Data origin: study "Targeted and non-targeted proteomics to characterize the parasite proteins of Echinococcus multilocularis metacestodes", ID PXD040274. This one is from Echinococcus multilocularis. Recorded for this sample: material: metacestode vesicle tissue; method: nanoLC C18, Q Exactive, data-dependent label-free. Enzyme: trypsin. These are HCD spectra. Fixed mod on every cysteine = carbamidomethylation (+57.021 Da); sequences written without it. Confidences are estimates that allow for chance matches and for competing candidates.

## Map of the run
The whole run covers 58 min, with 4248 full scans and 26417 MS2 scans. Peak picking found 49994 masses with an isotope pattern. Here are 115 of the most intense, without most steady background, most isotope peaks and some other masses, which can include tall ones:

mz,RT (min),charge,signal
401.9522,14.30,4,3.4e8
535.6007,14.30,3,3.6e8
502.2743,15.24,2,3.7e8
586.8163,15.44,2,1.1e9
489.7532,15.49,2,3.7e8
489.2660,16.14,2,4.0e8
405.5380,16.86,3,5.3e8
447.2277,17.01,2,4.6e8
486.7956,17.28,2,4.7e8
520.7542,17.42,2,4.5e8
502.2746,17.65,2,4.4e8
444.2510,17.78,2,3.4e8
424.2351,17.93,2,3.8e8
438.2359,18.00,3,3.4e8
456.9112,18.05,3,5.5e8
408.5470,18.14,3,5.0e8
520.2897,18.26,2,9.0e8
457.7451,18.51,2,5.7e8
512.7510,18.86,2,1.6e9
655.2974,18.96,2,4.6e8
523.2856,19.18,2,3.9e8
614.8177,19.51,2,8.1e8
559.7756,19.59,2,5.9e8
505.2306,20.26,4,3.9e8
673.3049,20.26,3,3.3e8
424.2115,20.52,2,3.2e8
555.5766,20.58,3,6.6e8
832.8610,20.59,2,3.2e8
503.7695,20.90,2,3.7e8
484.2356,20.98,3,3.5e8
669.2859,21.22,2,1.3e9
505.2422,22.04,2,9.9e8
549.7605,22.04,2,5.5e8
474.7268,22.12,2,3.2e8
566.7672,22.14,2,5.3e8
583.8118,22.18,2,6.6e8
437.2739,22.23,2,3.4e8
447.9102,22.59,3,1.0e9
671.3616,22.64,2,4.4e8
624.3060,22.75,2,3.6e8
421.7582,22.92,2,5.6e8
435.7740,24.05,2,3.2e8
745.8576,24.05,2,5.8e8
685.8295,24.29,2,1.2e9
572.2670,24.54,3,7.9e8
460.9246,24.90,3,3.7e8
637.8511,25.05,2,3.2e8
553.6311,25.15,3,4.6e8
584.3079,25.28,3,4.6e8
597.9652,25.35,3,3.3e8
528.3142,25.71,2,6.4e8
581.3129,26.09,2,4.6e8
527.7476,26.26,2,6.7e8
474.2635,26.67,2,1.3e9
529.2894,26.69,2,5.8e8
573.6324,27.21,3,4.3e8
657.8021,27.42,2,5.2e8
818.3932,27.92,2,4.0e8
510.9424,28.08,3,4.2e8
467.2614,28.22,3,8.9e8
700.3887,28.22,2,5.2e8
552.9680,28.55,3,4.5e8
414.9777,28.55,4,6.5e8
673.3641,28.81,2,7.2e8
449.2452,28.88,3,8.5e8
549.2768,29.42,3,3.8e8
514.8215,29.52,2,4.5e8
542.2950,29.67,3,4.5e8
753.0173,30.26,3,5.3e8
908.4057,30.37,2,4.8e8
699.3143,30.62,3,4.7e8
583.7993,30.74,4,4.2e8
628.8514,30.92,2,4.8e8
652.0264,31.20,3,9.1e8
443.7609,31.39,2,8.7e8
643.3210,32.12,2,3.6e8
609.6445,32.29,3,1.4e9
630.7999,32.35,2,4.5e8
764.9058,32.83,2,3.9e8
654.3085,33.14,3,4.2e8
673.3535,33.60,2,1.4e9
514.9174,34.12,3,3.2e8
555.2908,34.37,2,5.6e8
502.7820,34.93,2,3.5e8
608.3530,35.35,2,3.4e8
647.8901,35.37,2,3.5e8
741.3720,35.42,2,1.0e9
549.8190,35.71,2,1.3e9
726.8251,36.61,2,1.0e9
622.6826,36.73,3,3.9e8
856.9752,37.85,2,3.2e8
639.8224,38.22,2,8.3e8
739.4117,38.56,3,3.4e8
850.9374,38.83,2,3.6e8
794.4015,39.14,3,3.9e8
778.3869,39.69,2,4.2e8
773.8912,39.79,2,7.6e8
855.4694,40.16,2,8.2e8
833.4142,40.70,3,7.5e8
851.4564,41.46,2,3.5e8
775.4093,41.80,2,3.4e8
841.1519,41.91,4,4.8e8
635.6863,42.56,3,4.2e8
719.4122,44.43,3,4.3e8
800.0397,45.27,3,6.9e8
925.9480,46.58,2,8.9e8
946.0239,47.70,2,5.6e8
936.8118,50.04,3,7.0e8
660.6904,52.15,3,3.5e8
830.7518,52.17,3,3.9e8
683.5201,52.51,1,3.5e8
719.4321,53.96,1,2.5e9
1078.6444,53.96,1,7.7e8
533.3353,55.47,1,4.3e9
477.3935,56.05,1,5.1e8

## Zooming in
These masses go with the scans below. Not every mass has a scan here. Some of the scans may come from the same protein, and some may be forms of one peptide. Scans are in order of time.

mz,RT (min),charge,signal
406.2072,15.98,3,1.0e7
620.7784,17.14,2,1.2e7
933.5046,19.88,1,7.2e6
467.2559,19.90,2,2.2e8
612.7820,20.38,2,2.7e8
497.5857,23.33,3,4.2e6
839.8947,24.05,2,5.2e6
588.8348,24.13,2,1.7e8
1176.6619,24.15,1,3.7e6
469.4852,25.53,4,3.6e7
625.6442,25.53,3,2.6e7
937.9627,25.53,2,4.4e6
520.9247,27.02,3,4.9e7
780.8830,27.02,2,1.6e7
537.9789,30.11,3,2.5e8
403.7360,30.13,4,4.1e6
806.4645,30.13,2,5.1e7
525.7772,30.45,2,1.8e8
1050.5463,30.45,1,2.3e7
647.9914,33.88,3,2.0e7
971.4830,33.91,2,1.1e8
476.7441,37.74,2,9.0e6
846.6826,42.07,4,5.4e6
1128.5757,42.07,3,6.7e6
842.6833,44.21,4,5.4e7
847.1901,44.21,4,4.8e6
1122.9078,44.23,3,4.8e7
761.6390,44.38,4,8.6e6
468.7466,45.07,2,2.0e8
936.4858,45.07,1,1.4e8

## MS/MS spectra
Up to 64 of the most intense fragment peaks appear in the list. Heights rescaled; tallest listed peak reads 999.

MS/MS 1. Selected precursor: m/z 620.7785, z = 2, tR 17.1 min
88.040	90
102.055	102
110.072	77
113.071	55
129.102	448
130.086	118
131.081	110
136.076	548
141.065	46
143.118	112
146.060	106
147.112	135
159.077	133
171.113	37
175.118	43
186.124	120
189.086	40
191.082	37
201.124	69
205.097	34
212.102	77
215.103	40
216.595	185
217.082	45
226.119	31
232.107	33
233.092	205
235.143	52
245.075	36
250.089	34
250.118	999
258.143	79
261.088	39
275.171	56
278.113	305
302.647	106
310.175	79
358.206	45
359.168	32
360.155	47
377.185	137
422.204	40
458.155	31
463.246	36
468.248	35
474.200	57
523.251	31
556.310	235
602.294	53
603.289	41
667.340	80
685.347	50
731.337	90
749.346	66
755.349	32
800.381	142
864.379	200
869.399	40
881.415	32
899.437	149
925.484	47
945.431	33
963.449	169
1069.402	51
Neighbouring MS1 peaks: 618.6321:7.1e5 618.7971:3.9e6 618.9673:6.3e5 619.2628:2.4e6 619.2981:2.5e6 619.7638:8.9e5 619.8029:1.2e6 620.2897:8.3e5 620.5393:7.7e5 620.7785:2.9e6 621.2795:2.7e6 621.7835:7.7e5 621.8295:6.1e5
Matches:
1. NYVDEPTM[Oxidation]QK | 0.99
Source protein: Glucose-6-phosphate isomerase (PGI, A7LKP5)
Matched peaks: 88.040 [imm D]; 102.055 [imm E]; 129.102 [y1-H2O]; 130.086 [y1-NH3]; 136.076 [imm Y]; 147.112 [y1]; 215.103 [internal-VD]; 217.082 [internal-DE-CO]; 245.075 [internal-DE]; 250.118 [a2]; 258.143 [y2-NH3]; 261.088 [b2-NH3]; 275.171 [y2]; 278.113 [b2]; 358.206 [y3-CH4SO]; 359.168 [b3-H2O]; 360.155 [b3-NH3]; 377.185 [b3]; 422.204 [y3]; 474.200 [b4-H2O]; 523.251 [y4]; 556.310 [y5-CH4SO]; 602.294 [y5-H2O]; 603.289 [y5-NH3]; 685.347 [y6-CH4SO]; 731.337 [y6-H2O]; 749.346 [y6]; 800.381 [y7-CH4SO]; 864.379 [y7]; 945.431 [y8-H2O]; 963.449 [y8]

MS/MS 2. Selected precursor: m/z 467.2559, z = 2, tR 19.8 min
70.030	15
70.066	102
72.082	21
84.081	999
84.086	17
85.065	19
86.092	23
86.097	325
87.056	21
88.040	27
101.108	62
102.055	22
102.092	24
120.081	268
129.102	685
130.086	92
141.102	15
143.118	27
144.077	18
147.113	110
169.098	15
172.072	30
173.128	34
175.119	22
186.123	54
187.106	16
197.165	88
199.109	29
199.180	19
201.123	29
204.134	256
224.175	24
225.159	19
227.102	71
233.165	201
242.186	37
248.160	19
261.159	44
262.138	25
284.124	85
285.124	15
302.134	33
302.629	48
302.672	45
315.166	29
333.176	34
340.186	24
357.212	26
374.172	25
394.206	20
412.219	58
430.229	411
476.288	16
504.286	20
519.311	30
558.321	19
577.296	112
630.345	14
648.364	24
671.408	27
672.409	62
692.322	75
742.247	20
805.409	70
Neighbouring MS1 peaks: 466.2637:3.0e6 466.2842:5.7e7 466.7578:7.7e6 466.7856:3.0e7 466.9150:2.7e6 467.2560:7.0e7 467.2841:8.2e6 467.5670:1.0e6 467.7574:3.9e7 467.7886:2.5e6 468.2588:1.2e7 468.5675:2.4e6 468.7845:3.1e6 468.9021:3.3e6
Matches:
1. KLDFPEGK | 0.99
Source protein: Glucose-6-phosphate isomerase (PGI, A7LKP5)
Matched peaks: 70.066 [imm P]; 84.081 [imm K-NH3]; 86.097 [imm L/I]; 88.040 [imm D]; 101.108 [a1]; 102.055 [imm E]; 120.081 [imm F]; 129.102 [y1-H2O]; 130.086 [y1-NH3]; 147.113 [y1]; 186.123 [y2-H2O]; 187.106 [y2-NH3]; 199.109 [internal-PE-CO]; 204.134 [y2]; 224.175 [b2-H2O]; 225.159 [b2-NH3]; 227.102 [internal-PE]; 242.186 [b2]; 284.124 [internal-PEG]; 315.166 [y3-H2O]; 333.176 [y3]; 340.186 [b3-NH3]; 357.212 [b3]; 374.172 [internal-FPE]; 394.206 [b7++]; 412.219 [y4-H2O]; 430.229 [y4]; 476.288 [a4]; 504.286 [b4]; 577.296 [y5]; 692.322 [y6]; 805.409 [y7]

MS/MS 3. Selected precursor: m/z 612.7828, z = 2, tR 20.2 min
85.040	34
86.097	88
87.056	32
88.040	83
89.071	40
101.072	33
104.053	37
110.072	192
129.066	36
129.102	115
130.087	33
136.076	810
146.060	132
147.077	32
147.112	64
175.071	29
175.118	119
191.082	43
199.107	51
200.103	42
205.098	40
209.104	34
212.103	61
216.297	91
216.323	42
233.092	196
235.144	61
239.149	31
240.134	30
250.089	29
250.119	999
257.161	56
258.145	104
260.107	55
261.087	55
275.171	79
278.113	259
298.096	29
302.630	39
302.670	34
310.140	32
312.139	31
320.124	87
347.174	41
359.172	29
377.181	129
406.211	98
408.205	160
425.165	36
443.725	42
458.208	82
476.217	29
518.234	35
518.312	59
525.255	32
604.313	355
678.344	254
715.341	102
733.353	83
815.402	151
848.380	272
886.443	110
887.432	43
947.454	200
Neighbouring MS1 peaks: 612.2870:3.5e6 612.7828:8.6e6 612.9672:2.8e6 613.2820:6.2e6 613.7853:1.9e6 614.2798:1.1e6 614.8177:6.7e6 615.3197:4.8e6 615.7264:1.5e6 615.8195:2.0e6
Compared with scan 1, the neutral mass is about 15.99 Da lighter. The peaks in common include scan 1's b2, b3, y1 and y2. Shifted by that mass: that scan's y3 to 406.211, y6 to 733.353, y7 to 848.380, y8 to 947.454.
Matches:
1. NYVDEPTMQK | 0.99
Source protein: Glucose-6-phosphate isomerase (PGI, A7LKP5)
Matched peaks: 87.056 [a1]; 88.040 [imm D]; 101.072 [imm Q]; 104.053 [imm M]; 129.102 [y1-H2O]; 130.087 [y1-NH3]; 136.076 [imm Y]; 147.112 [y1]; 199.107 [internal-PT]; 250.119 [a2]; 257.161 [y2-H2O]; 258.145 [y2-NH3]; 260.107 [internal-MQ]; 261.087 [b2-NH3]; 275.171 [y2]; 278.113 [b2]; 359.172 [b3-H2O]; 377.181 [b3]; 406.211 [y3]; 458.208 [internal-PTMQ]; 604.313 [y5]; 715.341 [y6-H2O]; 733.353 [y6]; 848.380 [y7]; 947.454 [y8]

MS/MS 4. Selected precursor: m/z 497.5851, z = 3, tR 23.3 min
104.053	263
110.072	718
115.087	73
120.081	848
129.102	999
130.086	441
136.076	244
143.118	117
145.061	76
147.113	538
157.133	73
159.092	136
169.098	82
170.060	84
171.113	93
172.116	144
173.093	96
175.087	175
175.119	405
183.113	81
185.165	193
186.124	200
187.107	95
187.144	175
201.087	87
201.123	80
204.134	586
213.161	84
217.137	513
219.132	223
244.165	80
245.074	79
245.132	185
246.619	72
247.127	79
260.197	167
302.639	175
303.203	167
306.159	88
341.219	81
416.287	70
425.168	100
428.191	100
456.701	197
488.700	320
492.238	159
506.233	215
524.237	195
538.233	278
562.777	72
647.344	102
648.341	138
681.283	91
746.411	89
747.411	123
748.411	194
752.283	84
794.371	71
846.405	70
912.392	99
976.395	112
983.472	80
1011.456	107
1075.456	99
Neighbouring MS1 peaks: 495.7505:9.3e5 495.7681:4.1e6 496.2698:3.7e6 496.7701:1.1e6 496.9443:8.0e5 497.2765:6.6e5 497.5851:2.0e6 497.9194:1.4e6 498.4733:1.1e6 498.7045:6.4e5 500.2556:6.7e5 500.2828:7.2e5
Matches:
1. HM[Oxidation]RDFTDGVLVGK | 0.90
Source protein: Glucose-6-phosphate isomerase (PGI, A7LKP5)
Matched peaks: 104.053 [imm M]; 110.072 [imm H]; 120.081 [imm F]; 129.102 [y1-H2O]; 130.086 [y1-NH3]; 147.113 [y1]; 186.124 [y2-H2O]; 187.107 [y2-NH3]; 204.134 [y2]; 303.203 [y3]; 416.287 [y4]; 488.700 [b8++]; 538.233 [b9++]; 912.392 [b8-CH4SO]; 976.395 [b8]; 1075.456 [b9]

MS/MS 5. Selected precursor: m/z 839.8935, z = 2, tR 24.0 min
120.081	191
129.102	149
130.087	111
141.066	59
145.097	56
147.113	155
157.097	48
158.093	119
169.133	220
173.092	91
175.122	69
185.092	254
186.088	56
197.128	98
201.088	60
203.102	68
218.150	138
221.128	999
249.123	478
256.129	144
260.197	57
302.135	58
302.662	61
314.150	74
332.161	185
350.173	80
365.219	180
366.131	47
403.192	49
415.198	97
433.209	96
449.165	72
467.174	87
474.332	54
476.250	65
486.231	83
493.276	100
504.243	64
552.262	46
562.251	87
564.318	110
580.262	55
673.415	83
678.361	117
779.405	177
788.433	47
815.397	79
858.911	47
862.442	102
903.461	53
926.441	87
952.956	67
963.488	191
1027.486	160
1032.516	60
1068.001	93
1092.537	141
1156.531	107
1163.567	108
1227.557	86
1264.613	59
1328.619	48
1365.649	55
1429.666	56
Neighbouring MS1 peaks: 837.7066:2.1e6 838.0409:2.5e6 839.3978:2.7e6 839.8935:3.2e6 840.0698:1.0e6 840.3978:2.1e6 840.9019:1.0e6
Matches:
1. TFTTAETM[Oxidation]TNAQFAK isolated at M+1 | 0.99
Source protein: Glucose-6-phosphate isomerase (PGI, A7LKP5)
Matched peaks: 120.081 [imm F]; 129.102 [y1-H2O]; 130.087 [y1-NH3]; 145.097 [internal-TA-CO]; 147.113 [y1]; 158.093 [internal-NA-CO]; 173.092 [internal-TA]; 185.092 [internal-TT-H2O]; 186.088 [internal-NA]; 201.088 [internal-AE]; 203.102 [internal-TT]; 218.150 [y2]; 221.128 [a2]; 249.123 [b2]; 302.135 [internal-TAE]; 332.161 [b3-H2O]; 350.173 [b3]; 365.219 [y3]; 433.209 [b4-H2O]; 476.250 [y4-NH3]; 493.276 [y4]; 504.243 [b5-H2O]; 564.318 [y5]; 678.361 [y6]; 779.405 [y7]; 862.442 [y8-CH4SO]; 926.441 [y8]; 963.488 [y9-CH4SO]; 1027.486 [y9]; 1092.537 [y10-CH4SO]; 1156.531 [y10]; 1163.567 [y11-CH4SO]; 1227.557 [y11]; 1264.613 [y12-CH4SO]; 1328.619 [y12]; 1429.666 [y13]

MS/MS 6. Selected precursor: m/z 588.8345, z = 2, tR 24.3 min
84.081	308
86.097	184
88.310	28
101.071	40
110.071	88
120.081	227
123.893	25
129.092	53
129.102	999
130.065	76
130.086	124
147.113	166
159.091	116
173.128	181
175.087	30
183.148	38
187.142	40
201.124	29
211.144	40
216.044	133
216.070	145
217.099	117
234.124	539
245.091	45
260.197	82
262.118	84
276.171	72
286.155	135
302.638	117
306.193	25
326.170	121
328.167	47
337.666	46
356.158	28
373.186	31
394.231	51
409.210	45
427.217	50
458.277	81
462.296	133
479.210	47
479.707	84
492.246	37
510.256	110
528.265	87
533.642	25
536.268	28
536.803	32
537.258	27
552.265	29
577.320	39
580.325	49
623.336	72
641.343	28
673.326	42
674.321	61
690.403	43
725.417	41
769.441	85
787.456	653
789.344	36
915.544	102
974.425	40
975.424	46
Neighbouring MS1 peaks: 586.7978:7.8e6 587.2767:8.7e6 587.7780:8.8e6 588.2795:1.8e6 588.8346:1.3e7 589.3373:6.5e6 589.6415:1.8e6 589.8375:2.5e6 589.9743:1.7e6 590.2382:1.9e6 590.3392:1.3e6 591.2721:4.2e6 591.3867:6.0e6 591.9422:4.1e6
Matches:
1. NFKPLDTTIK | 0.99
Source protein: Glucose-6-phosphate isomerase (PGI, A7LKP5)
Matched peaks: 84.081 [imm K-NH3]; 86.097 [imm L/I]; 120.081 [imm F]; 129.102 [y1-H2O]; 130.086 [y1-NH3]; 147.113 [y1]; 183.148 [internal-PL-CO]; 211.144 [internal-PL]; 234.124 [a2]; 245.091 [b2-NH3]; 260.197 [y2]; 262.118 [b2]; 276.171 [internal-FK]; 326.170 [internal-PLD]; 373.186 [b3-NH3]; 394.231 [y7++]; 427.217 [internal-PLDT]; 458.277 [y8++]; 462.296 [y4]; 528.265 [internal-PLDTT]; 577.320 [y5]; 580.325 [parent-NH3++]; 690.403 [y6]; 769.441 [y7-H2O]; 787.456 [y7]; 915.544 [y8]

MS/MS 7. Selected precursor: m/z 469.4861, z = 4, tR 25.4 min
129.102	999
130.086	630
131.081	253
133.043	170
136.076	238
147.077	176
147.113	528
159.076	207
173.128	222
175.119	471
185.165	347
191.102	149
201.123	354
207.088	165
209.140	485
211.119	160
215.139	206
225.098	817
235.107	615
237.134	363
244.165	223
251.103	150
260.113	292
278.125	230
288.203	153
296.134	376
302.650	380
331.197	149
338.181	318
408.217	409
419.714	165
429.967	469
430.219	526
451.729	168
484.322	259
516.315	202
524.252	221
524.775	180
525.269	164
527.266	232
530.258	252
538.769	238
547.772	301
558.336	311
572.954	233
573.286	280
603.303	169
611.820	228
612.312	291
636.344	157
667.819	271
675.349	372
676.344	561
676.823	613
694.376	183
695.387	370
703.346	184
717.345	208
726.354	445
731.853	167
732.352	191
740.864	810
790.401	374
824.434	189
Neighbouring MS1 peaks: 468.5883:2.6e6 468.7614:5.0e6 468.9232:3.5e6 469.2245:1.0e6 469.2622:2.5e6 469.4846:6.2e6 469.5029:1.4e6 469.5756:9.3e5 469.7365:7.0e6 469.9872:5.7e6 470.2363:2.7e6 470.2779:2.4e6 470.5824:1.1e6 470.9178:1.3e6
Matches:
1. ASHVEELRDAMFRGEK | 0.99
Source protein: Glucose-6-phosphate isomerase (PGI, A7LKP5)
Matched peaks: 129.102 [y1-H2O]; 130.086 [y1-NH3]; 131.081 [a2]; 147.113 [y1]; 159.076 [b2]; 278.125 [b3-H2O]; 296.134 [b3]; 408.217 [y10+++]; 419.714 [y7++]; 429.967 [y14++++]; 430.219 [y14++++ isotope]; 451.729 [y15++++]; 524.252 [b5]; 527.266 [y13+++]; 572.954 [y14+++]; 573.286 [y14+++ isotope]; 603.303 [y10-NH3++]; 611.820 [y10++]; 636.344 [y5]; 667.819 [y11-NH3++]; 676.344 [y11++]; 731.853 [y12-H2O++]; 732.352 [y12-NH3++]; 740.864 [y12++]; 790.401 [y13++]

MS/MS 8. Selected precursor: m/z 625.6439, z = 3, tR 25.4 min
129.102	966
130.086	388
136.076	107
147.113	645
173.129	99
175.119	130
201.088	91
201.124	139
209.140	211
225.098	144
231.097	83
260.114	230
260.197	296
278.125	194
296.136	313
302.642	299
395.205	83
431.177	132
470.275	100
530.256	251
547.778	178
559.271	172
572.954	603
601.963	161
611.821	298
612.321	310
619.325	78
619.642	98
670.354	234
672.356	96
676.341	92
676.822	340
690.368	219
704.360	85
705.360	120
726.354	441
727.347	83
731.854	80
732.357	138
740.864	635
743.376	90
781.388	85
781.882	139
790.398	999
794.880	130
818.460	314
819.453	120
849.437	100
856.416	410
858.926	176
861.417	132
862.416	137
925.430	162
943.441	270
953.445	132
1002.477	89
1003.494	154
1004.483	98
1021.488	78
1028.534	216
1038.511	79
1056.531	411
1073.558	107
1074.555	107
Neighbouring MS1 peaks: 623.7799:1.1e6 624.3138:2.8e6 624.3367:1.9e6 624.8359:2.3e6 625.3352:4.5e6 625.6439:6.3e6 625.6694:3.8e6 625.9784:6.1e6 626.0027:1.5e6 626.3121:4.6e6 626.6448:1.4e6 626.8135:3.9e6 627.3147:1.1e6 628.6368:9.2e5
The same neutral mass as scan 7, in a different charge state and at about the same time. Recurring here: scan 7's b3, y1, y10++, y11++, y12++, y13++ and y14+++.
Matches:
1. ASHVEELRDAMFRGEK | 0.90
Source protein: Glucose-6-phosphate isomerase (PGI, A7LKP5)
Matched peaks: 129.102 [y1-H2O]; 130.086 [y1-NH3]; 147.113 [y1]; 278.125 [b3-H2O]; 296.136 [b3]; 395.205 [b4]; 572.954 [y14+++]; 601.963 [y15+++]; 611.821 [y10++]; 612.321 [y10++ isotope]; 619.325 [y5-NH3]; 619.642 [parent-H2O+++]; 676.341 [y11++]; 731.854 [y12-H2O++]; 732.357 [y12-NH3++]; 740.864 [y12++]; 781.388 [y13-H2O++]; 781.882 [y13-NH3++]; 790.398 [y13++]; 858.926 [y14++]; 953.445 [y8]

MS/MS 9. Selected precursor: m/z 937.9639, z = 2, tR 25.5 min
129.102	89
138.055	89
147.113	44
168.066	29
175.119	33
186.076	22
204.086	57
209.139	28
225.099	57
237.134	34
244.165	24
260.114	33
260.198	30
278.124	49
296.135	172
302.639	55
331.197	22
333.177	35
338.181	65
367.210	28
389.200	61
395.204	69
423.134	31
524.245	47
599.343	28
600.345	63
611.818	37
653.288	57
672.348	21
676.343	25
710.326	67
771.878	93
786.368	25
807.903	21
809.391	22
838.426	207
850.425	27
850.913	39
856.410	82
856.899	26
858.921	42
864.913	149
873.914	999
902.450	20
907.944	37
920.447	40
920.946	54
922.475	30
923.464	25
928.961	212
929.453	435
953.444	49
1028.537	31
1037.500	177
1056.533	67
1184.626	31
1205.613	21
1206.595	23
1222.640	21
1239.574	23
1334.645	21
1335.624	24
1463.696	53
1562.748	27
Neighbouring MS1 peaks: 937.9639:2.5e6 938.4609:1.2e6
Same neutral mass as scan 7, in a different charge state and at about the same time. The peaks in common include scan 7's b3, b5, y1, y10++ and y11++.
Matches:
1. ASHVEELRDAMFRGEK | 0.99
Source protein: Glucose-6-phosphate isomerase (PGI, A7LKP5)
Matched peaks: 129.102 [y1-H2O]; 147.113 [y1]; 209.139 [internal-HV-CO]; 225.099 [internal-SH]; 237.134 [internal-HV]; 278.124 [b3-H2O]; 296.135 [b3]; 333.177 [y3]; 367.210 [a4]; 395.204 [b4]; 524.245 [b5]; 611.818 [y10++]; 653.288 [b6]; 676.343 [y11++]; 771.878 [b13++]; 838.426 [y7]; 850.425 [y14-NH3++]; 858.921 [y14++]; 864.913 [b15++]; 902.450 [y15++]; 922.475 [b8]; 928.961 [parent-H2O++]; 929.453 [parent-NH3++]; 953.444 [y8]; 1037.500 [b9]; 1205.613 [y10-NH3]; 1222.640 [y10]; 1239.574 [b11]; 1334.645 [y11-NH3]; 1463.696 [y12-NH3]; 1562.748 [y13-NH3]

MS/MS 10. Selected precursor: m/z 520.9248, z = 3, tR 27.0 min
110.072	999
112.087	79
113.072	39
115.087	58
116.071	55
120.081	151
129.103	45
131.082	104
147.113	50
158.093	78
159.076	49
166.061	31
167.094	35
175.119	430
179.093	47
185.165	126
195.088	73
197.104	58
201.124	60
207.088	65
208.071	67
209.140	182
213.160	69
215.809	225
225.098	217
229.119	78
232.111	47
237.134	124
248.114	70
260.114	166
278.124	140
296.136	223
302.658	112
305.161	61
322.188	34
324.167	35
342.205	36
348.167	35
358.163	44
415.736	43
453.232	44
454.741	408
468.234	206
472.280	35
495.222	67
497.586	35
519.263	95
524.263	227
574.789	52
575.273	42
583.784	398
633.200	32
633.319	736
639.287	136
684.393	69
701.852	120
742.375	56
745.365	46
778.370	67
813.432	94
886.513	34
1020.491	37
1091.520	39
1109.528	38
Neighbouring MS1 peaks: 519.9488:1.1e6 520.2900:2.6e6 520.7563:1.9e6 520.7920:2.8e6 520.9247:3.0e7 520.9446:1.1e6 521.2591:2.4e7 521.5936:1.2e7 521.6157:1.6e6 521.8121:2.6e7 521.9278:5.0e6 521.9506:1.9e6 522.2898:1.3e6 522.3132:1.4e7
Against scan 8, the neutral mass is about 314.16 Da lighter. Recurring here: scan 8's b3. Moved by the same mass, divided by the ion's charge: that scan's y8 to 639.287 (y5 here), y10++ to 454.741 (y7++ here), y12++ to 583.784 (y9++ here), y13++ to 633.319 (y10++ here), y14++ to 701.852 (y11++ here).
Matches:
1. ASHVEELRDAMFR | 0.99
Source protein: Glucose-6-phosphate isomerase (PGI, A7LKP5)
Matched peaks: 110.072 [imm H]; 112.087 [imm R-NH3]; 120.081 [imm F]; 131.082 [a2]; 158.093 [y1-NH3]; 159.076 [b2]; 175.119 [y1]; 197.104 [internal-SH-CO]; 201.124 [internal-VE-CO]; 207.088 [internal-SH-H2O]; 209.140 [internal-HV-CO]; 225.098 [internal-SH]; 229.119 [internal-VE]; 237.134 [internal-HV]; 278.124 [b3-H2O]; 296.136 [b3]; 305.161 [y2-NH3]; 322.188 [y2]; 324.167 [internal-SHV]; 358.163 [internal-VEE]; 453.232 [y3]; 454.741 [y7++]; 468.234 [y11+++]; 495.222 [internal-HVEE]; 519.263 [b9++]; 524.263 [y4]; 574.789 [y9-H2O++]; 575.273 [y9-NH3++]; 583.784 [y9++]; 633.319 [y10++]; 639.287 [y5]; 701.852 [y11++]; 745.365 [y12++]; 778.370 [y6-NH3]; 1020.491 [b9-NH3]; 1091.520 [b10-NH3]

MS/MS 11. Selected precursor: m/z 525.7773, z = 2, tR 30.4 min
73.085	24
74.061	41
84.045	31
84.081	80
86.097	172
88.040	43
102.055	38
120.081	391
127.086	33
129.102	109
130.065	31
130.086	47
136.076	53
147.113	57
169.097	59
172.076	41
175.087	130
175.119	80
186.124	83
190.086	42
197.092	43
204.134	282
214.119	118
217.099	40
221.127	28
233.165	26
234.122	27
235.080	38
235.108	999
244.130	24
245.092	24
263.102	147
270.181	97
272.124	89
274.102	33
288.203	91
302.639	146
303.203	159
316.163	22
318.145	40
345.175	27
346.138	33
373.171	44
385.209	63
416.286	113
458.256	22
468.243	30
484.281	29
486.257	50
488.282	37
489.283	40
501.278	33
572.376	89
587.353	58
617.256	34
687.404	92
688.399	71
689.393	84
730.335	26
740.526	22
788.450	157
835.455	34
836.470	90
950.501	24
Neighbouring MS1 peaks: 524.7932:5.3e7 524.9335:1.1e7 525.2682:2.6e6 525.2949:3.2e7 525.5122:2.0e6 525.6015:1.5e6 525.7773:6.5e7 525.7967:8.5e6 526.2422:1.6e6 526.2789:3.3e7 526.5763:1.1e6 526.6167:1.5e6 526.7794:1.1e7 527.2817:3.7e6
Against scan 4, the neutral mass is about 440.19 Da lighter. The peaks in common include scan 4's y1, y2, y3 and y4.
Matches:
1. DFTDGVLVGK | 0.99
Source protein: Glucose-6-phosphate isomerase (PGI, A7LKP5)
Matched peaks: 74.061 [imm T]; 84.081 [imm K-NH3]; 86.097 [imm L/I]; 88.040 [a1]; 120.081 [imm F]; 129.102 [y1-H2O]; 130.086 [y1-NH3]; 147.113 [y1]; 186.124 [y2-H2O]; 204.134 [y2]; 235.108 [a2]; 245.092 [b2-H2O]; 263.102 [b2]; 270.181 [internal-GVL]; 272.124 [internal-DGV]; 274.102 [internal-TDG]; 303.203 [y3]; 346.138 [b3-H2O]; 373.171 [internal-TDGV]; 385.209 [internal-DGVL]; 416.286 [y4]; 572.376 [y6]; 617.256 [b6-H2O]; 687.404 [y7]; 730.335 [b7-H2O]; 788.450 [y8]

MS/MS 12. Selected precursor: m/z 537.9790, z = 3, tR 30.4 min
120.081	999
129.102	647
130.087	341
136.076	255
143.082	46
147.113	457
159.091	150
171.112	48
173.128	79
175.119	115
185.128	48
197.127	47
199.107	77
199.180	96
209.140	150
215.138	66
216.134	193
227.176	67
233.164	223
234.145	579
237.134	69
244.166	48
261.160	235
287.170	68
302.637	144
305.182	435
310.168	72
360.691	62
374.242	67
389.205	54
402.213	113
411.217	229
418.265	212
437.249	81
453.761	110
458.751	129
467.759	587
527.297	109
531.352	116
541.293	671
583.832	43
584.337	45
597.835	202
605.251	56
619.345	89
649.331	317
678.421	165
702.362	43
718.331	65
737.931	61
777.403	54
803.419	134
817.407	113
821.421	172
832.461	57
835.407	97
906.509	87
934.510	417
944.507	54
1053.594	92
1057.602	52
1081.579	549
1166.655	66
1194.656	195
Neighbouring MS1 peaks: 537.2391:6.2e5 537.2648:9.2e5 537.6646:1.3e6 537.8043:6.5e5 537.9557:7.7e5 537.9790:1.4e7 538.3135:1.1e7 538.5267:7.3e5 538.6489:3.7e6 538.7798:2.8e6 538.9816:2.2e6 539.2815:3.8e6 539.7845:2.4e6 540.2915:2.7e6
Matches:
1. HVRPETTLFIIASK | 0.99
Source protein: Glucose-6-phosphate isomerase (PGI, A7LKP5)
Matched peaks: 120.081 [imm F]; 129.102 [y1-H2O]; 130.087 [y1-NH3]; 147.113 [y1]; 185.128 [internal-IA]; 197.127 [internal-TL-H2O]; 199.180 [internal-II-CO]; 209.140 [a2]; 215.138 [internal-TL]; 216.134 [y2-H2O]; 227.176 [internal-II]; 233.164 [internal-LF-CO]; 234.145 [y2]; 237.134 [b2]; 261.160 [internal-LF]; 287.170 [y3-H2O]; 305.182 [y3]; 310.168 [b5++]; 360.691 [b6++]; 374.242 [internal-LFI]; 402.213 [b7-H2O++]; 411.217 [b7++]; 418.265 [y4]; 458.751 [b8-H2O++]; 467.759 [b8++]; 531.352 [y5]; 541.293 [b9++]; 597.835 [b10++]; 678.421 [y6]; 702.362 [b6-H2O]; 737.931 [y13++]; 803.419 [b7-H2O]; 821.421 [b7]; 906.509 [a8]; 934.510 [b8]; 1081.579 [b9]; 1194.656 [b10]

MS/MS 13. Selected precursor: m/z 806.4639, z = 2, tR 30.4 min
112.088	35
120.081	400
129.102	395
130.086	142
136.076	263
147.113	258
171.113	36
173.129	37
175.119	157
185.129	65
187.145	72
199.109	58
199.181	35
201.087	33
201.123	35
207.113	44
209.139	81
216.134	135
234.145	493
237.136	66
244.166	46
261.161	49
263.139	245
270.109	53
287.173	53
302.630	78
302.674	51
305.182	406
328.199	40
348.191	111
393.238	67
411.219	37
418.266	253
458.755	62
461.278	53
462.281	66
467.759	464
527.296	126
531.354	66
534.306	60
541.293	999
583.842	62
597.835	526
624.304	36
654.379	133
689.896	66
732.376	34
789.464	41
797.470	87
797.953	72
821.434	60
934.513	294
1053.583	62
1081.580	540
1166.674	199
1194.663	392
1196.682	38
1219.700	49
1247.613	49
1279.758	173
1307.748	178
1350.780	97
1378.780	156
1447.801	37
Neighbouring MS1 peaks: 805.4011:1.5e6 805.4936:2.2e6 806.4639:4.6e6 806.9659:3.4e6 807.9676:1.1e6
The same neutral mass as scan 12, at another charge and at about the same time. The peaks in common include that scan's b9++, b10, b10++, y1, y2, y3, y4 and y5.
Matches:
1. HVRPETTLFIIASK | 0.99
Source protein: Glucose-6-phosphate isomerase (PGI, A7LKP5)
Matched peaks: 112.088 [imm R-NH3]; 120.081 [imm F]; 129.102 [y1-H2O]; 130.086 [y1-NH3]; 147.113 [y1]; 185.129 [internal-IA]; 209.139 [a2]; 216.134 [y2-H2O]; 234.145 [y2]; 237.136 [b2]; 261.161 [internal-LF]; 287.173 [y3-H2O]; 305.182 [y3]; 393.238 [b3]; 411.219 [b7++]; 418.266 [y4]; 458.755 [b8-H2O++]; 467.759 [b8++]; 531.354 [y5]; 541.293 [b9++]; 597.835 [b10++]; 654.379 [b11++]; 689.896 [b12++]; 797.953 [parent-NH3++]; 821.434 [b7]; 934.513 [b8]; 1053.583 [a9]; 1081.580 [b9]; 1166.674 [a10]; 1194.663 [b10]; 1219.700 [y11]; 1279.758 [a11]; 1307.748 [b11]; 1378.780 [b12]; 1447.801 [b13-H2O]

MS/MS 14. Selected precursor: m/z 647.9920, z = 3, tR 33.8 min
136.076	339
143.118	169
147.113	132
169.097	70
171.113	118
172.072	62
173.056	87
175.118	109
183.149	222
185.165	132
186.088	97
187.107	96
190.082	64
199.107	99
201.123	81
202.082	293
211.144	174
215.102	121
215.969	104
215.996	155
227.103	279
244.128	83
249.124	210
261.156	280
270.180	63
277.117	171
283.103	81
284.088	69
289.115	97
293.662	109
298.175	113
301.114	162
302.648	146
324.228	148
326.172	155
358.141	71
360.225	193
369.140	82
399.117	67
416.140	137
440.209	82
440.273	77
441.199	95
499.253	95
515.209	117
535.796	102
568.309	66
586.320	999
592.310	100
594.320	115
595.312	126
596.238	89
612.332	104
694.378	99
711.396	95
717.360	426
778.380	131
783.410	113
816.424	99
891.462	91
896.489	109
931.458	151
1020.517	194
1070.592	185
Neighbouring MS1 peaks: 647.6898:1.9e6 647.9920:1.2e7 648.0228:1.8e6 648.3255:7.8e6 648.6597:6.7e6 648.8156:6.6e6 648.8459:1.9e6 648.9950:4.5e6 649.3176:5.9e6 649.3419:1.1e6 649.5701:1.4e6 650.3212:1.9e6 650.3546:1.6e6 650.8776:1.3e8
Matches:
1. SNSPILVDGQDVMPEVNK | 0.99
Source protein: Glucose-6-phosphate isomerase (PGI, A7LKP5)
Matched peaks: 147.113 [y1]; 202.082 [b2]; 244.128 [y2-NH3]; 261.156 [y2]; 289.115 [b3]; 293.662 [y5++]; 298.175 [internal-SPI]; 301.114 [internal-DGQ]; 324.228 [internal-PIL]; 326.172 [internal-PEV]; 358.141 [internal-MPE]; 360.225 [y3]; 369.140 [b4-NH3]; 416.140 [internal-DGQD]; 499.253 [b5]; 568.309 [y5-H2O]; 586.320 [y5]; 594.320 [b6-H2O]; 595.312 [b6-NH3]; 612.332 [b6]; 694.378 [b7-NH3]; 711.396 [b7]; 717.360 [y6]; 816.424 [y7]; 931.458 [y8]

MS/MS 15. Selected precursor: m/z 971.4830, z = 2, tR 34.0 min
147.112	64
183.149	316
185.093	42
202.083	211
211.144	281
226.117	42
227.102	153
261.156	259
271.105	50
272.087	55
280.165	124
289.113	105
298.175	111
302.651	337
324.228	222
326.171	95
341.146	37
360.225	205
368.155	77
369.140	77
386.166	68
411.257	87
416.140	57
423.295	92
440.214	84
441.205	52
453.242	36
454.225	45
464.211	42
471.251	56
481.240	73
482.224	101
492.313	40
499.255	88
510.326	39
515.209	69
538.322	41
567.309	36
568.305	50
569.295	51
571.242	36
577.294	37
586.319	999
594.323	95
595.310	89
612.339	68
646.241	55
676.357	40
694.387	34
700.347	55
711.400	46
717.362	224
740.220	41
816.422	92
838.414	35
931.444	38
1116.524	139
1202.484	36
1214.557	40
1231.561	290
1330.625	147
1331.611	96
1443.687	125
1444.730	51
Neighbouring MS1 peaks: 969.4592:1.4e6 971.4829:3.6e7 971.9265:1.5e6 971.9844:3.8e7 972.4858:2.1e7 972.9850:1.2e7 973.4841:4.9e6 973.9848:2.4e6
Same neutral mass as scan 14, in a different charge state and at about the same time. Shared peaks include scan 14's b7, y1, y2, y3, y5, y6, y7 and y8.
Matches:
1. SNSPILVDGQDVMPEVNK | 0.99
Source protein: Glucose-6-phosphate isomerase (PGI, A7LKP5)
Matched peaks: 147.112 [y1]; 183.149 [internal-PI-CO]; 185.093 [internal-SP]; 202.083 [b2]; 211.144 [internal-PI]; 227.102 [internal-PE]; 261.156 [y2]; 271.105 [b3-H2O]; 272.087 [b3-NH3]; 280.165 [internal-SPI-H2O]; 289.113 [b3]; 298.175 [internal-SPI]; 324.228 [internal-PIL]; 326.171 [internal-PEV]; 360.225 [y3]; 368.155 [b4-H2O]; 369.140 [b4-NH3]; 386.166 [b4]; 411.257 [internal-SPIL]; 416.140 [internal-DGQD]; 423.295 [internal-PILV]; 440.214 [internal-PEVN]; 471.251 [y4-H2O]; 481.240 [b5-H2O]; 482.224 [b5-NH3]; 499.255 [b5]; 538.322 [internal-PILVD]; 568.305 [y5-H2O]; 569.295 [y5-NH3]; 586.319 [y5]; 594.323 [b6-H2O]; 595.310 [b6-NH3]; 612.339 [b6]; 694.387 [b7-NH3]; 700.347 [y6-NH3]; 711.400 [b7]; 717.362 [y6]; 816.422 [y7]; 931.444 [y8]; 1116.524 [y10]; 1214.557 [y11-NH3]; 1231.561 [y11]; 1330.625 [y12]; 1443.687 [y13]

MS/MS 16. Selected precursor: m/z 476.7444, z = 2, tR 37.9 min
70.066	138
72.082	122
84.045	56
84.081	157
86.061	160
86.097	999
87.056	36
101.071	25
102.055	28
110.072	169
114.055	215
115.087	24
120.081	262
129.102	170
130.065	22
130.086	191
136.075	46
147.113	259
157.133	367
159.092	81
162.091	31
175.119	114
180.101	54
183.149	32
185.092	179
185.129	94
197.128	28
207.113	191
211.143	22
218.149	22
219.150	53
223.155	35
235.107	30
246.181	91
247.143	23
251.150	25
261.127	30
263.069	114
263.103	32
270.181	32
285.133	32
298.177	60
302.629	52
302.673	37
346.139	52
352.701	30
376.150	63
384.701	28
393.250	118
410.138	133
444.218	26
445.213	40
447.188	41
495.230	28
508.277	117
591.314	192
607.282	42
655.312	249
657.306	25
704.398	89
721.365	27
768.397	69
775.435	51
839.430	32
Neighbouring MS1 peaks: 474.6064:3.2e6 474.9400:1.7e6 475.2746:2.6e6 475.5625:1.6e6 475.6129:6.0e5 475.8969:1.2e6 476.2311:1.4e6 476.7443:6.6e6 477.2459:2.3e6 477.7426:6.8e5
Matches:
1. [Acetyl]-AALM[Oxidation]DFVK | 0.99
Source protein: Glucose-6-phosphate isomerase (PGI, A7LKP5)
Matched peaks: 72.082 [imm V]; 84.081 [imm K-NH3]; 86.061 [a1]; 86.097 [imm L/I]; 114.055 [b1]; 120.081 [imm F]; 129.102 [y1-H2O]; 130.086 [y1-NH3]; 147.113 [y1]; 157.133 [internal-AL-CO]; 185.092 [b2]; 185.129 [internal-AL]; 219.150 [internal-FV-CO]; 235.107 [internal-DF-CO]; 246.181 [y2]; 247.143 [internal-FV]; 261.127 [internal-LM[Oxidation]]; 263.069 [internal-M[Oxidation]D]; 263.103 [internal-DF]; 270.181 [a3]; 298.177 [b3]; 352.701 [y6-CH4SO++]; 384.701 [y6++]; 393.250 [y3]; 410.138 [internal-M[Oxidation]DF]; 445.213 [b4]; 447.188 [internal-ALM[Oxidation]D]; 508.277 [y4]; 591.314 [y5-CH4SO]; 655.312 [y5]; 704.398 [y6-CH4SO]; 768.397 [y6]; 775.435 [y7-CH4SO]; 839.430 [y7]

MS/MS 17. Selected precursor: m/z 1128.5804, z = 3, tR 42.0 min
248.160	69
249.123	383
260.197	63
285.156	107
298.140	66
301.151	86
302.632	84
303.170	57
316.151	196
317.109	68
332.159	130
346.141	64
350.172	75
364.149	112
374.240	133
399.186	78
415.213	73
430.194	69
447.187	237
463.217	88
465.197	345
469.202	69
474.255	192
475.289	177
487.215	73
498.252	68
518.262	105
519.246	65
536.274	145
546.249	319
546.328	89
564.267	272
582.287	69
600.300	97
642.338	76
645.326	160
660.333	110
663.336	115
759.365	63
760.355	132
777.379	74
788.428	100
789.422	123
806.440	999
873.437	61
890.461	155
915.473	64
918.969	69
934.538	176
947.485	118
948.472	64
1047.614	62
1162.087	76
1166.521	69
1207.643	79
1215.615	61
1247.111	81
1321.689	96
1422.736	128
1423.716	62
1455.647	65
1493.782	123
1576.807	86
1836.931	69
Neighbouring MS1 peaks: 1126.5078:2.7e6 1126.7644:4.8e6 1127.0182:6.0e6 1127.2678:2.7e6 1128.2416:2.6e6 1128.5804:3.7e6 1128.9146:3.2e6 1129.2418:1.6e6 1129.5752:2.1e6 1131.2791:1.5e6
Matches:
1. TFTDVVNIGIGGSDLGPVM[Oxidation]ATNCLKPYATNLK isolated at M+1 | 0.90
Source protein: Glucose-6-phosphate isomerase (PGI, A7LKP5)
Matched peaks: 249.123 [b2]; 260.197 [y2]; 285.156 [internal-NIG]; 298.140 [internal-TDV-H2O]; 316.151 [internal-TDV]; 317.109 [internal-GGSD]; 332.159 [b3-H2O]; 346.141 [internal-FTD-H2O]; 350.172 [b3]; 364.149 [internal-FTD]; 374.240 [y3]; 447.187 [b4-H2O]; 463.217 [internal-FTDV]; 465.197 [b4]; 475.289 [y4]; 536.274 [a5]; 546.249 [b5-H2O]; 546.328 [y5]; 564.267 [b5]; 645.326 [b6-H2O]; 660.333 [internal-PYATNL]; 663.336 [b6]; 759.365 [b7-H2O]; 760.355 [b7-NH3]; 777.379 [b7]; 788.428 [y7-H2O]; 789.422 [y7-NH3]; 806.440 [y7]; 873.437 [b8-NH3]; 890.461 [b8]; 918.969 [y16++]; 934.538 [y8]; 947.485 [b9]; 1047.614 [y9]; 1162.087 [y22++]; 1207.643 [y10]; 1247.111 [y24++]; 1321.689 [y11]; 1422.736 [y12]; 1493.782 [y13]; 1576.807 [y14-CH4SO]; 1836.931 [y16]

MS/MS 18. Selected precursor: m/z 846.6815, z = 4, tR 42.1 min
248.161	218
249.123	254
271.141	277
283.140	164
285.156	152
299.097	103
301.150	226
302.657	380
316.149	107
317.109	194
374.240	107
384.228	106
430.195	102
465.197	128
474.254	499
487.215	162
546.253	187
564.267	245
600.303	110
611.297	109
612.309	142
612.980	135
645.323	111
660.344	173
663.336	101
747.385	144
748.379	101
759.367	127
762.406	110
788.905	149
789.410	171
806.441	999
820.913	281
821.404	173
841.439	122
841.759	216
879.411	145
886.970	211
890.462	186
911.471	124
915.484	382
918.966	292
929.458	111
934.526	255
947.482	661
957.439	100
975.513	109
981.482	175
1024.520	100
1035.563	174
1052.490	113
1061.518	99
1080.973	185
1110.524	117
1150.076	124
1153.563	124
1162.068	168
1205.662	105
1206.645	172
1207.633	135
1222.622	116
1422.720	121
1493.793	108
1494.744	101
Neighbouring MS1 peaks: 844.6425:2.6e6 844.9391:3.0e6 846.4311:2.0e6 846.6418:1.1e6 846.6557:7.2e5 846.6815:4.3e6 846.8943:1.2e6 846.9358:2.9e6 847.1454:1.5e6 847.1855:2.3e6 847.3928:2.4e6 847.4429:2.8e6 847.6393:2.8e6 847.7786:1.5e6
Matches:
1. TFTDVVNIGIGGSDLGPVM[Oxidation]ATNCLKPYATNLK isolated at M+1 | 0.98
Source protein: Glucose-6-phosphate isomerase (PGI, A7LKP5)
Matched peaks: 249.123 [b2]; 285.156 [internal-NIG]; 316.149 [internal-TDV]; 317.109 [internal-GGSD]; 374.240 [y3]; 465.197 [b4]; 546.253 [b5-H2O]; 564.267 [b5]; 612.980 [y16+++]; 645.323 [b6-H2O]; 663.336 [b6]; 747.385 [y13++]; 759.367 [b7-H2O]; 788.905 [y14-CH4SO++]; 789.410 [y7-NH3]; 806.441 [y7]; 820.913 [y14++]; 886.970 [y16-CH4SO++]; 890.462 [b8]; 918.966 [y16++]; 929.458 [b9-H2O]; 934.526 [y8]; 947.482 [b9]; 1061.518 [y19++]; 1153.563 [y22-NH3++]; 1162.068 [y22++]; 1207.633 [y10]; 1422.720 [y12]; 1493.793 [y13]

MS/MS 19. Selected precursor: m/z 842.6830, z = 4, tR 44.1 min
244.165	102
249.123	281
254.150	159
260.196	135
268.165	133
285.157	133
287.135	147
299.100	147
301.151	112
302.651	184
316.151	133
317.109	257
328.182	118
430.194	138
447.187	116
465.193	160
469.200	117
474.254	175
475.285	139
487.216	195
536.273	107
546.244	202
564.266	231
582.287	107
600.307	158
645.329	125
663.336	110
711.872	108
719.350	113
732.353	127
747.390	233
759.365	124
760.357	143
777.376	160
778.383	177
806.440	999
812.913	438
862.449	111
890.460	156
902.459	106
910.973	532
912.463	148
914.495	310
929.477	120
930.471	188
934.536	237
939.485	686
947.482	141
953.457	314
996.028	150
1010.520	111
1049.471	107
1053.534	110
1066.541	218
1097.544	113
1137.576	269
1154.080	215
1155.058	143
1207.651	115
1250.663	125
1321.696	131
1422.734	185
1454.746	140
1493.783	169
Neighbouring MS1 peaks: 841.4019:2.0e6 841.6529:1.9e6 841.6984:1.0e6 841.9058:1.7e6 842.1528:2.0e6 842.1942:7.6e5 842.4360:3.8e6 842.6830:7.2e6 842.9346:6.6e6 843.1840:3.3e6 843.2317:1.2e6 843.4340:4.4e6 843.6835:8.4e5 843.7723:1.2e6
Matches:
1. TFTDVVNIGIGGSDLGPVMATNCLKPYATNLK isolated at M+1 | 0.99
Source protein: Glucose-6-phosphate isomerase (PGI, A7LKP5)
Matched peaks: 249.123 [b2]; 254.150 [internal-GPV]; 260.196 [y2]; 268.165 [internal-LGP]; 285.157 [internal-NIG]; 287.135 [internal-ATN]; 316.151 [internal-TDV]; 317.109 [internal-GGSD]; 447.187 [b4-H2O]; 465.193 [b4]; 475.285 [y4]; 536.273 [a5]; 564.266 [b5]; 645.329 [b6-H2O]; 663.336 [b6]; 711.872 [y12++]; 747.390 [y13++]; 759.365 [b7-H2O]; 760.357 [b7-NH3]; 777.376 [b7]; 778.383 [b7 isotope]; 806.440 [y7]; 812.913 [y14++]; 862.449 [y15++]; 890.460 [b8]; 902.459 [y16-NH3++]; 910.973 [y16++]; 929.477 [b9-H2O]; 930.471 [b9-NH3]; 934.536 [y8]; 939.485 [y17++]; 947.482 [b9]; 996.028 [y18++]; 1053.534 [y19++]; 1154.080 [y22++]; 1207.651 [y10]; 1321.696 [y11]; 1422.734 [y12]; 1493.783 [y13]

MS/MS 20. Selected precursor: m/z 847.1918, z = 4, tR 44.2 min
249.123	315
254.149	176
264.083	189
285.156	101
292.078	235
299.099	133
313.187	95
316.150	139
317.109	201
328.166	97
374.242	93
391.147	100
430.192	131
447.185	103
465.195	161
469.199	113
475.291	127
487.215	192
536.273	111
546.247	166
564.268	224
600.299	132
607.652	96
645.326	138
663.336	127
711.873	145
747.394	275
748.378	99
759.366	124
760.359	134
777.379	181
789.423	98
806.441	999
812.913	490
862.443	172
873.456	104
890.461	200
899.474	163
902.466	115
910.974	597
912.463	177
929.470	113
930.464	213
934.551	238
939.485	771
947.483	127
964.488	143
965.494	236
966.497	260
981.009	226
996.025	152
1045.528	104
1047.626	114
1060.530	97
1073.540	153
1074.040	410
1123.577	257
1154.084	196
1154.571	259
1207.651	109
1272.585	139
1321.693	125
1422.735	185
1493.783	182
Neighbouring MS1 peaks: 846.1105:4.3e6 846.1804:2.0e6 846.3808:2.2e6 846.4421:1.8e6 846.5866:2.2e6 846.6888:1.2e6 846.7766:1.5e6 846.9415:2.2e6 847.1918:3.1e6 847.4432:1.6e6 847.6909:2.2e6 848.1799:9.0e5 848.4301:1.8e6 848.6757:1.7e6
Matches:
1. TFTDVVNIGIGGSDLGPVM[Oxidation]ATNCLKPYATNLK isolated at M+3 | 0.85
Source protein: Glucose-6-phosphate isomerase (PGI, A7LKP5)
Matched peaks: 249.123 [b2]; 254.149 [internal-GPV]; 285.156 [internal-NIG]; 313.187 [internal-VVN]; 316.150 [internal-TDV]; 317.109 [internal-GGSD]; 374.242 [y3]; 447.185 [b4-H2O]; 465.195 [b4]; 475.291 [y4]; 536.273 [a5]; 564.268 [b5]; 645.326 [b6-H2O]; 663.336 [b6]; 711.873 [y12++]; 747.394 [y13++]; 759.366 [b7-H2O]; 760.359 [b7-NH3]; 777.379 [b7]; 789.423 [y7-NH3]; 806.441 [y7]; 890.461 [b8]; 929.470 [b9-H2O]; 930.464 [b9-NH3]; 947.483 [b9]; 1045.528 [y30+++]; 1047.626 [y9]; 1207.651 [y10]; 1321.693 [y11]; 1422.735 [y12]; 1493.783 [y13]

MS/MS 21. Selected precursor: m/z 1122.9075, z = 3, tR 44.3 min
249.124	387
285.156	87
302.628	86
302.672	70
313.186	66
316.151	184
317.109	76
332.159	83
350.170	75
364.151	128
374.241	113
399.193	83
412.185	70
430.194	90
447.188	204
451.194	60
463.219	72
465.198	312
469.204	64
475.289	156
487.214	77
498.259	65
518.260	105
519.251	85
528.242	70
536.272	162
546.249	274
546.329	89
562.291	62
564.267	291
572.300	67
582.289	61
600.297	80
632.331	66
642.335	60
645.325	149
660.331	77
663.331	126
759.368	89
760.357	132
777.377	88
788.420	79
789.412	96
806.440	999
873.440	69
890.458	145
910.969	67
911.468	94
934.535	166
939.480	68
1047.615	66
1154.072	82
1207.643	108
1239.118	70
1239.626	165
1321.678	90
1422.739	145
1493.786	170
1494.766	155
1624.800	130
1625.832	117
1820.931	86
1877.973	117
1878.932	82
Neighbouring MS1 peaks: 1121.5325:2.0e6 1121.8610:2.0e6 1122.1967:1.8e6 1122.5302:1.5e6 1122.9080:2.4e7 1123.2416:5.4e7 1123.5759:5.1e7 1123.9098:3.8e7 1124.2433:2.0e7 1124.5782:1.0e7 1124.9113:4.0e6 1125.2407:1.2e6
Matches:
1. TFTDVVNIGIGGSDLGPVMATNCLKPYATNLK | 0.99
Source protein: Glucose-6-phosphate isomerase (PGI, A7LKP5)
Matched peaks: 249.124 [b2]; 285.156 [internal-NIG]; 313.186 [internal-VVN]; 316.151 [internal-TDV]; 317.109 [internal-GGSD]; 332.159 [b3-H2O]; 350.170 [b3]; 364.151 [internal-FTD]; 374.241 [y3]; 447.188 [b4-H2O]; 463.219 [internal-FTDV]; 465.198 [b4]; 475.289 [y4]; 536.272 [a5]; 546.249 [b5-H2O]; 546.329 [y5]; 564.267 [b5]; 645.325 [b6-H2O]; 660.331 [internal-PYATNL]; 663.331 [b6]; 759.368 [b7-H2O]; 760.357 [b7-NH3]; 777.377 [b7]; 788.420 [y7-H2O]; 789.412 [y7-NH3]; 806.440 [y7]; 873.440 [b8-NH3]; 890.458 [b8]; 910.969 [y16++]; 911.468 [y16++ isotope]; 934.535 [y8]; 939.480 [y17++]; 1047.615 [y9]; 1154.072 [y22++]; 1207.643 [y10]; 1239.118 [y24++]; 1239.626 [y24++ isotope]; 1321.678 [y11]; 1422.739 [y12]; 1493.786 [y13]; 1624.800 [y14]; 1625.832 [b17-H2O]; 1820.931 [y16]; 1877.973 [y17]

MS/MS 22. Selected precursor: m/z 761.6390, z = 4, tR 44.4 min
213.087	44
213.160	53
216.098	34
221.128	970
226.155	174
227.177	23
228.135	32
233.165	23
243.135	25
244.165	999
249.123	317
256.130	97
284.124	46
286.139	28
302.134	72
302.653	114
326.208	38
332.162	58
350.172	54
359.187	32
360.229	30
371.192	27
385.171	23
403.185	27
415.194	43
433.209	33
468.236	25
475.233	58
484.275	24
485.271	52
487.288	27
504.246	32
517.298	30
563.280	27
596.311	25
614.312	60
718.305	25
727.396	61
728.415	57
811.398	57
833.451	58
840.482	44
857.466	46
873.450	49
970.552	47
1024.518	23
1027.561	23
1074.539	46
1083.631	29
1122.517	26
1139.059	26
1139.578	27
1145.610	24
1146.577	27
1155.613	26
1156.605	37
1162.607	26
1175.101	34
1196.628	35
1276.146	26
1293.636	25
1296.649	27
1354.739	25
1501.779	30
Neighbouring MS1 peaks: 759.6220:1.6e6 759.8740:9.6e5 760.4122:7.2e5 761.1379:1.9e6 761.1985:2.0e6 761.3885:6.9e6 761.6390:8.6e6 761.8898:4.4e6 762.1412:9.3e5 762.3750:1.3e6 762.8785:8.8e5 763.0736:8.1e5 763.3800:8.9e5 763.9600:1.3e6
Matches:
1. TFTTAETMTNAQFAKEWLLEQLKDPK isolated at M+2 | 0.85
Source protein: Glucose-6-phosphate isomerase (PGI, A7LKP5)
Matched peaks: 213.087 [internal-DP]; 216.098 [internal-TN]; 221.128 [a2]; 226.155 [y2-H2O]; 227.177 [internal-LL]; 243.135 [internal-LE]; 244.165 [y2]; 249.123 [b2]; 284.124 [internal-TAE-H2O]; 302.134 [internal-TAE]; 332.162 [b3-H2O]; 350.172 [b3]; 359.187 [y3]; 371.192 [internal-LEQ]; 403.185 [internal-TTAE]; 415.194 [internal-TNAQ]; 433.209 [b4-H2O]; 484.275 [internal-LLEQ]; 485.271 [internal-QLKD]; 487.288 [y4]; 504.246 [b5-H2O]; 857.466 [y7]; 970.552 [y8]; 1083.631 [y9]; 1145.610 [y19++]

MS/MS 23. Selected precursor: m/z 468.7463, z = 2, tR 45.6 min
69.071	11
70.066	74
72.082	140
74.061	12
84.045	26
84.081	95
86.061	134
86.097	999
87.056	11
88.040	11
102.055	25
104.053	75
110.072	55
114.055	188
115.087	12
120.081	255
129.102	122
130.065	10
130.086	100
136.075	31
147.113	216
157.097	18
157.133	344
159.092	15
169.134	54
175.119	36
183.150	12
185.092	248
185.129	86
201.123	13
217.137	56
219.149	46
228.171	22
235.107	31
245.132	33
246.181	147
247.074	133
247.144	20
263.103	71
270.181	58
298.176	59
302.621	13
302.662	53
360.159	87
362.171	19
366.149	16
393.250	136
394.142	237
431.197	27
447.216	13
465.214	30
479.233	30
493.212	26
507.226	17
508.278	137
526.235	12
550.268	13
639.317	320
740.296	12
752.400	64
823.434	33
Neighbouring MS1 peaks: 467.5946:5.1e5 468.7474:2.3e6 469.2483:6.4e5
Compared with scan 16, this peptide measures about 16.00 Da lighter. Shared peaks include that scan's b1, b2, b3, y1, y2, y3 and y4. Moved by the same mass: scan 16's y5 to 639.317, y6 to 752.400, y7 to 823.434.
Matches:
1. [Acetyl]-AALMDFVK | 0.99
Source protein: Glucose-6-phosphate isomerase (PGI, A7LKP5)
Matched peaks: 72.082 [imm V]; 84.081 [imm K-NH3]; 86.061 [a1]; 86.097 [imm L/I]; 88.040 [imm D]; 104.053 [imm M]; 114.055 [b1]; 120.081 [imm F]; 129.102 [y1-H2O]; 130.086 [y1-NH3]; 147.113 [y1]; 157.097 [a2]; 157.133 [internal-AL-CO]; 185.092 [b2]; 185.129 [internal-AL]; 217.137 [internal-LM-CO]; 219.149 [internal-FV-CO]; 228.171 [y2-H2O]; 235.107 [internal-DF-CO]; 245.132 [internal-LM]; 246.181 [y2]; 247.074 [internal-MD]; 247.144 [internal-FV]; 263.103 [internal-DF]; 270.181 [a3]; 298.176 [b3]; 360.159 [internal-LMD]; 362.171 [internal-DFV]; 393.250 [y3]; 394.142 [internal-MDF]; 431.197 [internal-ALMD]; 493.212 [internal-MDFV]; 507.226 [internal-LMDF]; 508.278 [y4]; 526.235 [b5-H2O]; 639.317 [y5]; 752.400 [y6]; 823.434 [y7]

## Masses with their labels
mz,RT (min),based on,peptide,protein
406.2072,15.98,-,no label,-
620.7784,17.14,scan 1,NYVDEPTM[Oxidation]QK,PGI
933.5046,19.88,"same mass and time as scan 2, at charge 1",KLDFPEGK,PGI
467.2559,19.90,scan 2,KLDFPEGK,PGI
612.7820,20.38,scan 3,NYVDEPTMQK,PGI
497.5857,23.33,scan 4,HM[Oxidation]RDFTDGVLVGK,PGI
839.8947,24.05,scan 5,TFTTAETM[Oxidation]TNAQFAK isolated at M+1,PGI
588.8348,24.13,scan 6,NFKPLDTTIK,PGI
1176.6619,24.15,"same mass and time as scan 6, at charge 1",NFKPLDTTIK,PGI
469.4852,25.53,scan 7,ASHVEELRDAMFRGEK,PGI
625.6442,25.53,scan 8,ASHVEELRDAMFRGEK,PGI
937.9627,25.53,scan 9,ASHVEELRDAMFRGEK,PGI
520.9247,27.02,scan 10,ASHVEELRDAMFR,PGI
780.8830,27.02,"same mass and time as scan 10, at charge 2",ASHVEELRDAMFR,PGI
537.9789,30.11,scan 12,HVRPETTLFIIASK,PGI
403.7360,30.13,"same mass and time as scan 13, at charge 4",HVRPETTLFIIASK,PGI
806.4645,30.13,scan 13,HVRPETTLFIIASK,PGI
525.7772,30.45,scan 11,DFTDGVLVGK,PGI
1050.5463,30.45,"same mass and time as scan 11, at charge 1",DFTDGVLVGK,PGI
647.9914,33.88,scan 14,SNSPILVDGQDVMPEVNK,PGI
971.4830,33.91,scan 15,SNSPILVDGQDVMPEVNK,PGI
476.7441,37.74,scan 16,[Acetyl]-AALM[Oxidation]DFVK,PGI
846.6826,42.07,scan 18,TFTDVVNIGIGGSDLGPVM[Oxidation]ATNCLKPYATNLK isolated at M+1,PGI
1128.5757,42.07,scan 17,TFTDVVNIGIGGSDLGPVM[Oxidation]ATNCLKPYATNLK isolated at M+1,PGI
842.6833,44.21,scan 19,TFTDVVNIGIGGSDLGPVMATNCLKPYATNLK isolated at M+1,PGI
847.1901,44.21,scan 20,TFTDVVNIGIGGSDLGPVM[Oxidation]ATNCLKPYATNLK isolated at M+3,PGI
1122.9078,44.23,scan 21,TFTDVVNIGIGGSDLGPVMATNCLKPYATNLK,PGI
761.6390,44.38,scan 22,TFTTAETMTNAQFAKEWLLEQLKDPK isolated at M+2,PGI
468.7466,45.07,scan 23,[Acetyl]-AALMDFVK,PGI
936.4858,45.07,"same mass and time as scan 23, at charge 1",[Acetyl]-AALMDFVK,PGI

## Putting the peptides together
- Scans 1, 2, 3, 4, 5, 6, 7, 8, 9, 10, 11, 12, 13, 14, 15, 16, 17, 18, 19, 20, 21, 22 and 23: 13 peptides of Glucose-6-phosphate isomerase (PGI, A7LKP5). These scans cover residues 2-19, 35-42, 50-59, 66-81, 99-116, 120-132, 140-171 and 189-228 of its 547 residues.